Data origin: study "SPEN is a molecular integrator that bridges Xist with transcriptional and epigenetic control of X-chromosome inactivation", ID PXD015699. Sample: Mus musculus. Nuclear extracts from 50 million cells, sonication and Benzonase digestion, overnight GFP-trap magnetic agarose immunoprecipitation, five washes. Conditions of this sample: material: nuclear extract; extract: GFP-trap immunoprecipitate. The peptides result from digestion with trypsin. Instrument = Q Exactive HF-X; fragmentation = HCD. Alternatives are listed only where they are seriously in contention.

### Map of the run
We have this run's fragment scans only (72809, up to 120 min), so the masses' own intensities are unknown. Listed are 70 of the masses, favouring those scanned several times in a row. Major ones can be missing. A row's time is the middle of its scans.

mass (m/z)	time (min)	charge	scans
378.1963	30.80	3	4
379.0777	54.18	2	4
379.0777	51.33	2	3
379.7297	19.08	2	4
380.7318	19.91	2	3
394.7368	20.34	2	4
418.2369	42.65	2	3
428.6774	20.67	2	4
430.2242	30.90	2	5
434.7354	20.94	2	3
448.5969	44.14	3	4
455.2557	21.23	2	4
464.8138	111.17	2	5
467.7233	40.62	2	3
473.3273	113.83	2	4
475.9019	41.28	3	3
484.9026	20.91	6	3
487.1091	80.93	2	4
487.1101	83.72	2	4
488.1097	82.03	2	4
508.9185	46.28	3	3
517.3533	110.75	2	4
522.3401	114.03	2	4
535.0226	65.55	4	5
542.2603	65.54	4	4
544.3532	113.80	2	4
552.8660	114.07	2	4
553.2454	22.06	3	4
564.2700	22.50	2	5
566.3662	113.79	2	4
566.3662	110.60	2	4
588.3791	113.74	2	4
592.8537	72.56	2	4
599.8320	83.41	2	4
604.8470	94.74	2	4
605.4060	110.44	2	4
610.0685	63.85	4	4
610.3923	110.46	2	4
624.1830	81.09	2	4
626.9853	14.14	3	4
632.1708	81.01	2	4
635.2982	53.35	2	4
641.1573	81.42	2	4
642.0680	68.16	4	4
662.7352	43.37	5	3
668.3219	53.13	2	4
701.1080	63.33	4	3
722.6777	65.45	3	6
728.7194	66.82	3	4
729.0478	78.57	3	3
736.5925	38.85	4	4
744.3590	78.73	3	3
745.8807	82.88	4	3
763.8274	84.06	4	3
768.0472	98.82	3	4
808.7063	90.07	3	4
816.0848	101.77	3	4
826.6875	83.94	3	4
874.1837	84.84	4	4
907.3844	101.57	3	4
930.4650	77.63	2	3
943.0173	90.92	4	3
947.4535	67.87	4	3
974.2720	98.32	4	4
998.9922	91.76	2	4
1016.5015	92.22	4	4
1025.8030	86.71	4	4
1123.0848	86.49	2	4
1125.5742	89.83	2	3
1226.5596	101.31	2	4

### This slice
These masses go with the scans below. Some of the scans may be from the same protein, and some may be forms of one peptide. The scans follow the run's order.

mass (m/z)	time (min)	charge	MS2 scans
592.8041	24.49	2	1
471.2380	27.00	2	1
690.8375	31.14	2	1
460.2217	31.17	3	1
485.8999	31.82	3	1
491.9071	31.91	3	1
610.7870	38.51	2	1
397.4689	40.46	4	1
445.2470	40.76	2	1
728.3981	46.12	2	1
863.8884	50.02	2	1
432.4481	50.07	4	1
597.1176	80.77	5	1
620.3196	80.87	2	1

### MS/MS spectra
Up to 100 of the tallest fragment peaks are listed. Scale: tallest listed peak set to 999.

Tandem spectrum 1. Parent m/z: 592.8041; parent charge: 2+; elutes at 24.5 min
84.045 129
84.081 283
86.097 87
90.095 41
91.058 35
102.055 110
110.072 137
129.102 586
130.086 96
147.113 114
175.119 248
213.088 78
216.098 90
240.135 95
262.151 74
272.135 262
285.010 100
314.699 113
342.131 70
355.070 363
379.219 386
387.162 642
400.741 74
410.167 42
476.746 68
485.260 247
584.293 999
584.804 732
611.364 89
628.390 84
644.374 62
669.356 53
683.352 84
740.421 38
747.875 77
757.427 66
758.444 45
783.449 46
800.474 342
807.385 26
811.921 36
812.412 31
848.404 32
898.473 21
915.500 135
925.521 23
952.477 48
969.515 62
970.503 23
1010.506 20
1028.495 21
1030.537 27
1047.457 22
Putative peptide: QSPDEPLRSR
Confidence in the match: 99%
Other possibilities: nothing close
Fragment annotation:
mz,ion
84.045,immonium E-H2O
86.097,immonium L/I
102.055,immonium E
175.119,y1+
216.098,b2+
262.151,y2+
314.699,y5++
342.131,internal PDE
379.219,y6++
410.167,b4-H2O+
476.746,y8-NH3++
485.260,y8++
584.293,precursor-NH3++
611.364,y5-NH3+
628.390,y5+
757.427,y6+
952.477,y8-NH3+
969.515,y8+

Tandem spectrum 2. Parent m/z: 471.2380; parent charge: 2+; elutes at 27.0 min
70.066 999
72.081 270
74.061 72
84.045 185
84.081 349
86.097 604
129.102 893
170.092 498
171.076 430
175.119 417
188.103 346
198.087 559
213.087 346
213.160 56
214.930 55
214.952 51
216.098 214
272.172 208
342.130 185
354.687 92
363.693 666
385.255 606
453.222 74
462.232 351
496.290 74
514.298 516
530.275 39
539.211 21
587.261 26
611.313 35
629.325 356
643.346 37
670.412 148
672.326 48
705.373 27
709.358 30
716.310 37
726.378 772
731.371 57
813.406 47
Against scan 1, the neutral mass is about 243.13 Da lighter. Shared peaks include that scan's b2+ and y1+. Moved by the same mass, divided by the ion's charge: scan 1's y5+ to 385.255 (y3+ here), y6+ to 514.298 (y4+ here), y8+ to 726.378 (y6+ here), y8++ to 363.693 (y6++ here).
Putative peptide: QSPDEPLR
Confidence in the match: 99%
Other possibilities: nothing close
Fragment annotation:
mz,ion
70.066,immonium P
84.045,immonium E-H2O
86.097,immonium L/I
175.119,y1+
188.103,a2+
198.087,b2-H2O+
213.087,internal PD
216.098,b2+
342.130,internal PDE
354.687,y6-H2O++
363.693,y6++
385.255,y3+
462.232,precursor-H2O++
496.290,y4-H2O+
514.298,y4+
539.211,b5-H2O+
611.313,y5-H2O+
629.325,y5+
726.378,y6+
813.406,y7+

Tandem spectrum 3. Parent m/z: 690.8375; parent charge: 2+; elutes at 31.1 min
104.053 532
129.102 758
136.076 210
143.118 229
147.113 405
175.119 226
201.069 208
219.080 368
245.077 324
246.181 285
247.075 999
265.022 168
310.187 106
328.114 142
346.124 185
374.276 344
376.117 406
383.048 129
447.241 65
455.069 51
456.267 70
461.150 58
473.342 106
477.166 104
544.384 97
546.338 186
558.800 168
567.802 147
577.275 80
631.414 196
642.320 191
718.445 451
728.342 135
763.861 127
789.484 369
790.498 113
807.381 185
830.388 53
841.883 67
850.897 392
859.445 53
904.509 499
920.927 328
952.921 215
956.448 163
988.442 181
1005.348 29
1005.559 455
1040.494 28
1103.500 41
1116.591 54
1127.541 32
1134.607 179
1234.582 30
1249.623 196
Putative peptide: MDETDASSAVKVK
Confidence in the match: 99%
Other possibilities: nothing close
Fragment annotation:
mz,ion
104.053,immonium M
129.102,y1-H2O+
147.113,y1+
219.080,a2+
245.077,internal DE
246.181,y2+
247.075,b2+
328.114,internal DET-H2O
346.124,internal DET
374.276,y3+
376.117,b3+
461.150,internal DETD
473.342,y4+
477.166,b4+
544.384,y5+
558.800,y11-H2O++
567.802,y11++
631.414,y6+
718.445,y7+
789.484,y8+
904.509,y9+
1005.559,y10+
1116.591,y11-H2O+
1134.607,y11+
1249.623,y12+

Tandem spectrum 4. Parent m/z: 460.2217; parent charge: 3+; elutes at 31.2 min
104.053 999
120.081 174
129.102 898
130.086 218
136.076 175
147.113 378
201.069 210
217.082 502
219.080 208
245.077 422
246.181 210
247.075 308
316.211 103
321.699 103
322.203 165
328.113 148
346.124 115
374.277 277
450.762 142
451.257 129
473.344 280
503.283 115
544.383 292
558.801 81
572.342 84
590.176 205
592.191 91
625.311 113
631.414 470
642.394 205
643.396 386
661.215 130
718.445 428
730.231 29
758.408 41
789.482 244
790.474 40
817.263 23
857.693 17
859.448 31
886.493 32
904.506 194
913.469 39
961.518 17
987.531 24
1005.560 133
Against scan 3, this peptide measures about 2.02 Da lighter. Recurring here: that scan's y3+, y4+, y5+, y6+, y7+, y8+, y9+ and y10+.
Putative peptide: M(ox)DE(-h2o)TDASSAVKVK
Confidence in the match: 80%
Other possibilities: M(ox)D(-h2o)ETDASSAVKVK [10%]
The site of the modification is ambiguous.
Fragment annotation for the leading candidate:
mz,ion
104.053,immonium M
129.102,y1-H2O+
130.086,y1-NH3+
147.113,y1+
217.082,internal TD
246.181,y2+
316.211,y6++
328.113,internal DE(-h2o)T
374.277,y3+
473.344,y4+
503.283,y10++
544.383,y5+
558.801,y11++
590.176,b5+
631.414,y6+
661.215,b6+
718.445,y7+
730.231,b7-H2O+
789.482,y8+
817.263,b8-H2O+
886.493,y9-H2O+
904.506,y9+
1005.560,y10+

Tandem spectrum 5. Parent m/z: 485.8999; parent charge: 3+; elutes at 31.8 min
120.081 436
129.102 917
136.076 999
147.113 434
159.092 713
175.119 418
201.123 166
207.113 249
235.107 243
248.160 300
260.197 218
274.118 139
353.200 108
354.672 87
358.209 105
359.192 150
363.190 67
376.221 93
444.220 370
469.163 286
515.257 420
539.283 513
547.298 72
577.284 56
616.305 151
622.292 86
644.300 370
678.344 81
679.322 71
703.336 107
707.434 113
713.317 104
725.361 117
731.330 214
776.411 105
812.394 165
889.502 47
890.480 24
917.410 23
Putative peptide: SRAEAESWYQTK
Confidence in the match: 99%
Other possibilities: nothing close
Fragment annotation:
mz,ion
129.102,y1-H2O+
136.076,immonium Y
147.113,y1+
159.092,immonium W
248.160,y2+
274.118,internal SW
354.672,y5-NH3++
358.209,y3-H2O+
359.192,y3-NH3+
376.221,y3+
444.220,b4+
515.257,b5+
539.283,y4+
616.305,a6+
644.300,b6+
703.336,a7+
713.317,b7-H2O+
725.361,y5+
731.330,b7+
812.394,y6+
917.410,b8+

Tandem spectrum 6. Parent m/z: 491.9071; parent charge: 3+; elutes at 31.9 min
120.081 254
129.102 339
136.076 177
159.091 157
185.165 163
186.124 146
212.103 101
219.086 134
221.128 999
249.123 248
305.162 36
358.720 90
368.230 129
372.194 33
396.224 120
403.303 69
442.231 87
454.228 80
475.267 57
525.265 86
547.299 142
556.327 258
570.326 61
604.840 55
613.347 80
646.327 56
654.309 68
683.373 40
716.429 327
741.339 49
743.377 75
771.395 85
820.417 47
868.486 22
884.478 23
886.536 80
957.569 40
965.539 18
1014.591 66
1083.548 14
Putative peptide: SR(+10)AEAESWYQTK(+8)
Confidence in the match: 65%
Other possibilities: none of these [35%]
Fragment annotation:
mz,ion
136.076,immonium Y
159.091,immonium W
454.228,b4+
525.265,b5+
547.299,y4+
654.309,b6+
741.339,b7+
820.417,y6+

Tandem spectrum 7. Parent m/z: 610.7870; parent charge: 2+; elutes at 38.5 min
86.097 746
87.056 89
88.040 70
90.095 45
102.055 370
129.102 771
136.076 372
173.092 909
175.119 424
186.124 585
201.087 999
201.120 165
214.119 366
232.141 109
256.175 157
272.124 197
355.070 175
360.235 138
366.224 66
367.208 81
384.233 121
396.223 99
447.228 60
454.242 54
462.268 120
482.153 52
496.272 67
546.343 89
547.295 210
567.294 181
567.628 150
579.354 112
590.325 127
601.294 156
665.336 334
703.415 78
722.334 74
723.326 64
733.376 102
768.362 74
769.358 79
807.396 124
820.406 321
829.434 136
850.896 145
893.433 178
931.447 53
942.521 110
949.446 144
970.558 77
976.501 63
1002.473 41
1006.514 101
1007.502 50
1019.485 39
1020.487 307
Putative peptide: AEAESWYQTK(+8)
Confidence in the match: 99%
Other possibilities: nothing close
Fragment annotation:
mz,ion
102.055,immonium E
136.076,immonium Y
173.092,a2+
201.087,b2+
256.175,y2+
272.124,b3+
366.224,y3-H2O+
367.208,y3-NH3+
384.233,y3+
547.295,y4+
733.376,y5+
820.406,y6+
931.447,y7-H2O+
949.446,y7+
1002.473,y8-H2O+
1020.487,y8+

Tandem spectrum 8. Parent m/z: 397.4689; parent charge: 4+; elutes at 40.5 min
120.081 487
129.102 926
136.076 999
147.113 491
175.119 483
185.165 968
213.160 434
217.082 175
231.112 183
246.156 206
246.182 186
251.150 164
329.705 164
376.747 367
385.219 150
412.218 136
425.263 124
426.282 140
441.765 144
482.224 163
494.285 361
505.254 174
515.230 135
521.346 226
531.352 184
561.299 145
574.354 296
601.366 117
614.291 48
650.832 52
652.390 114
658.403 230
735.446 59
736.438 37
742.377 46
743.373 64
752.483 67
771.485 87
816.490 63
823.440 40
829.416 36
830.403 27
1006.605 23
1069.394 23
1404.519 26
Putative peptide: VIGQDSSEIHFKVK
Confidence in the match: 99%
Other possibilities: nothing close
Fragment annotation:
mz,ion
120.081,immonium F
129.102,y1-H2O+
147.113,y1+
185.165,a2+
213.160,b2+
246.182,y2+
329.705,y5++
441.765,y7-H2O++
494.285,y8++
521.346,y4+
650.832,y11-NH3++
658.403,y5+
771.485,y6+

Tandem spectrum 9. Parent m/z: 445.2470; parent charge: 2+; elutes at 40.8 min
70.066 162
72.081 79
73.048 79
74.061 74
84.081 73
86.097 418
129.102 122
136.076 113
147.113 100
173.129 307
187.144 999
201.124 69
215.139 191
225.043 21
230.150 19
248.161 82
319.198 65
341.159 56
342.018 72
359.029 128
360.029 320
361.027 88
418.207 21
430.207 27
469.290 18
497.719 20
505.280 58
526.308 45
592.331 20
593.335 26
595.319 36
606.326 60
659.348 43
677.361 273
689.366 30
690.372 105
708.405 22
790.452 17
Putative peptide: SLYGLGGSK(+8)
Confidence in the match: 45%
Other possibilities: none of these [55%]
Fragment annotation:
mz,ion
86.097,immonium L/I
136.076,immonium Y
173.129,a2+
201.124,b2+
469.290,y5+
526.308,y6+
689.366,y7+

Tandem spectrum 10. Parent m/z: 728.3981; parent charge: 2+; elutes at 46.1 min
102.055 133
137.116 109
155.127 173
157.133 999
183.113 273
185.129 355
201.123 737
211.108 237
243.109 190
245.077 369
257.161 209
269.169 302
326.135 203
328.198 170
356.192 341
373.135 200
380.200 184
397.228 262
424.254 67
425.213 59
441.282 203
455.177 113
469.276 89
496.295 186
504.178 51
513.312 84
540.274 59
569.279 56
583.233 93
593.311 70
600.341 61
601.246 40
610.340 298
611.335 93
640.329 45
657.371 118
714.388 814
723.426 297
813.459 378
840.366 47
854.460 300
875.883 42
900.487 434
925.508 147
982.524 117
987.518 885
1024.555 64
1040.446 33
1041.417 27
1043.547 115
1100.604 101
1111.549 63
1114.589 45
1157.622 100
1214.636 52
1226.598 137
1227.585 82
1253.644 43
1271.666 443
Putative peptide: AIGGGLSSVGGGSSTIK(+8)
Confidence in the match: 99%
Other possibilities: nothing close
Fragment annotation:
mz,ion
137.116,y1-H2O+
155.127,y1+
157.133,a2+
183.113,internal LS-H2O
185.129,b2+
201.123,internal LS
328.198,a5+
356.192,b5+
441.282,a6+
469.276,b6+
600.341,y6+
657.371,y7+
714.388,y8+
813.459,y9+
900.487,y10+
987.518,y11+
1100.604,y12+
1157.622,y13+
1214.636,y14+
1253.644,y15-H2O+
1271.666,y15+

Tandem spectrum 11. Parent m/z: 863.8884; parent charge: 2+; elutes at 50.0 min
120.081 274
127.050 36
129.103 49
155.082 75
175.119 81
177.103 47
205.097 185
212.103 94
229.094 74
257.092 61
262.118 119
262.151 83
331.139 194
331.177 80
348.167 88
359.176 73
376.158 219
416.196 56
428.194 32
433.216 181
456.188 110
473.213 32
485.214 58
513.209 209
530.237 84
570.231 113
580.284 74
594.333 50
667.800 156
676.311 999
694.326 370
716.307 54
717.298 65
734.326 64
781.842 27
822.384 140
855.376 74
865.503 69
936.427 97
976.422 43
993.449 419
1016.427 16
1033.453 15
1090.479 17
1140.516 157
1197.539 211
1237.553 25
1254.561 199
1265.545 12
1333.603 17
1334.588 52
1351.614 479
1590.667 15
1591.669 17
Putative peptide: FGGNPGGFGNQGGFGNSR
Confidence in the match: 99%
Other possibilities: nothing close
Fragment annotation:
mz,ion
120.081,immonium F
155.082,internal PG
175.119,y1+
177.103,a2+
205.097,b2+
212.103,internal NP
229.094,internal GGN
262.118,b3+
262.151,y2+
348.167,a4+
376.158,b4+
416.196,internal PGGFG
433.216,y4+
456.188,b5-NH3+
473.213,b5+
513.209,b6-NH3+
530.237,b6+
570.231,b7-NH3+
580.284,y5+
667.800,y14-NH3++
676.311,y14++
694.326,y7+
716.307,b8-H2O+
717.298,b8-NH3+
734.326,b8+
781.842,y17-NH3++
822.384,y8+
855.376,precursor-NH3++
936.427,y9+
976.422,y10-NH3+
993.449,y10+
1016.427,b11-NH3+
1033.453,b11+
1090.479,b12+
1140.516,y11+
1197.539,y12+
1254.561,y13+
1333.603,y14-H2O+
1334.588,y14-NH3+
1351.614,y14+

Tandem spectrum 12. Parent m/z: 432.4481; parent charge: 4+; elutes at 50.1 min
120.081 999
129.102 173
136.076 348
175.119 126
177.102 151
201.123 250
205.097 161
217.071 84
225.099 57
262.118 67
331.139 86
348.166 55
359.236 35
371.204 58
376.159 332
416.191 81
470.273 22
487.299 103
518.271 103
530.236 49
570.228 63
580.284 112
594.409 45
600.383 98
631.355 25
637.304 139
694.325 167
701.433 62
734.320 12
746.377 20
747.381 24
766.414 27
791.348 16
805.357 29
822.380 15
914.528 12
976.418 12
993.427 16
The same neutral mass as scan 11, in a different charge state and at about the same time. Recurring here: that scan's b3+, b4+, b6+, b8+, y1+, y5+, y7+ and y8+.
Putative peptide: FGGNPGGFGNQGGFGNSR
Confidence in the match: 99%
Other possibilities: nothing close
Fragment annotation:
mz,ion
120.081,immonium F
175.119,y1+
177.102,a2+
205.097,b2+
262.118,b3+
348.166,a4+
376.159,b4+
416.191,y4-NH3+
530.236,b6+
570.228,b7-NH3+
580.284,y5+
637.304,y6+
694.325,y7+
734.320,b8+
791.348,b9+
805.357,y8-NH3+
822.380,y8+
976.418,y10-NH3+
Probable second peptide in the scan: GESKKDDEENYLDLFSHK (5+, m/z 431.61): y3+ 371.204, y4+ 518.271, y5+ 631.355, y6+ 746.377

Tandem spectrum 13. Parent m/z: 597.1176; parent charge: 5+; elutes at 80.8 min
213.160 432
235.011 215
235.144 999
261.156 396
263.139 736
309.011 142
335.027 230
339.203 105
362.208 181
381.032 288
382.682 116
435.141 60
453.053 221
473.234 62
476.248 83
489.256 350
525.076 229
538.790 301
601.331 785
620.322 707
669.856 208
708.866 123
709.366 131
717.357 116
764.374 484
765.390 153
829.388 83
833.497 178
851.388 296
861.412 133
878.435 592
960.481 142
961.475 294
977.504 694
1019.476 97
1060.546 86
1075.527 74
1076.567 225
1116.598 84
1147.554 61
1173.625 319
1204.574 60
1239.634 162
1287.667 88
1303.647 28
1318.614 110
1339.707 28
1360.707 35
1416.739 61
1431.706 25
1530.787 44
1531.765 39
Putative peptide: LVEGILHAPDAGWGNLVYVVNYPKDNK
Confidence in the match: 99%
Other possibilities: nothing close
Fragment annotation:
mz,ion
213.160,b2+
235.144,internal VY-CO
261.156,y2+
263.139,internal VY
362.208,internal VYV
476.248,internal YVVN
489.256,y8++
538.790,y9++
601.331,y5+
620.322,y10++
669.856,y11++
708.866,b14++
709.366,b14++ iso1
861.412,y7-NH3+
878.435,y7+
960.481,y8-NH3+
977.504,y8+
1076.567,y9+
1116.598,b11+
1173.625,b12+
1239.634,y10+

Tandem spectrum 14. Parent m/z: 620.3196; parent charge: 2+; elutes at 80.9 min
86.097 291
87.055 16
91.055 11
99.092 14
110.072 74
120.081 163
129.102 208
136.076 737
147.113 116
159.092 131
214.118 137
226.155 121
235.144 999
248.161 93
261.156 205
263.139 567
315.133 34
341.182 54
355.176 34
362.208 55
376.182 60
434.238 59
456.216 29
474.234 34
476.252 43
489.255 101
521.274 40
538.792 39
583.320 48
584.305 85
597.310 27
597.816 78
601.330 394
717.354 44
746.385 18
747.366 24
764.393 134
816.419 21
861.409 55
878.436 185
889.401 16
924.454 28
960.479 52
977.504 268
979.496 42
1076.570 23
Compared with scan 13, the neutral mass is about 1741.93 Da lighter. Recurring here: that scan's y2+, y5+, y7+, y8+, y8++, y9+ and y9++.
Putative peptide: YVVNYPKDNK
Confidence in the match: 99%
Other possibilities: nothing close
Fragment annotation:
mz,ion
87.055,immonium N
129.102,y1-H2O+
136.076,immonium Y
147.113,y1+
214.118,internal VN
226.155,internal PK
235.144,a2+
261.156,y2+
263.139,b2+
341.182,internal PKD
362.208,b3+
376.182,y3+
474.234,internal VNYP
476.252,b4+
489.255,y8++
538.792,y9++
583.320,y5-H2O+
584.305,y5-NH3+
601.330,y5+
746.385,y6-H2O+
747.366,y6-NH3+
764.393,y6+
861.409,y7-NH3+
878.436,y7+
960.479,y8-NH3+
977.504,y8+
979.496,b8+
1076.570,y9+

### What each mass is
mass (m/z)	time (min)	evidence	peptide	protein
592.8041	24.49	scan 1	QSPDEPLRSR	Tardbp
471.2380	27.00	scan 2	QSPDEPLR	Tardbp
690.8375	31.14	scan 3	MDETDASSAVKVK	Tardbp
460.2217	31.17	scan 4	M(ox)DE(-h2o)TDASSAVKVK (site uncertain)	Tardbp
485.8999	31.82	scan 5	SRAEAESWYQTK	KRT6A of Homo sapiens (or a close relative), a contaminant
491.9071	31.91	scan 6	SR(+10)AEAESWYQTK(+8) (uncertain)	KRT6A of Homo sapiens (or a close relative), a contaminant, if the peptide is right
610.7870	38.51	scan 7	AEAESWYQTK(+8)	KRT6A of Homo sapiens (or a close relative), a contaminant
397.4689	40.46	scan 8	VIGQDSSEIHFKVK	Sumo1
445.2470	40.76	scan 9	SLYGLGGSK(+8) (only a guess)	KRT6A of Homo sapiens (or a close relative), a contaminant, if the peptide is right
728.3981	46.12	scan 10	AIGGGLSSVGGGSSTIK(+8)	KRT6A of Homo sapiens (or a close relative), a contaminant
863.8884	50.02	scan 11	FGGNPGGFGNQGGFGNSR	Tardbp
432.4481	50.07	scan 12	FGGNPGGFGNQGGFGNSR	Tardbp
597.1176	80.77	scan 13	LVEGILHAPDAGWGNLVYVVNYPKDNK	Tardbp
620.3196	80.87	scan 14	YVVNYPKDNK	Tardbp

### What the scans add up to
- Scans 1, 2, 3, 4, 11, 12, 13 and 14: 6 peptides of TAR DNA-binding protein 43 (Tardbp, Q921F2). These scans cover residues 56-82, 85-97, 182-191 and 276-293 of its 414 residues.
- Scans 5, 7 and 10: 3 peptides of Keratin, type II cytoskeletal 6A (KRT6A, P02538, Homo sapiens), a common contaminant. These scans cover residues 348-359 and 534-550 of its 564 residues. 2 of the peptides could also come from a close relative. Scans 6 and 9 may belong here too.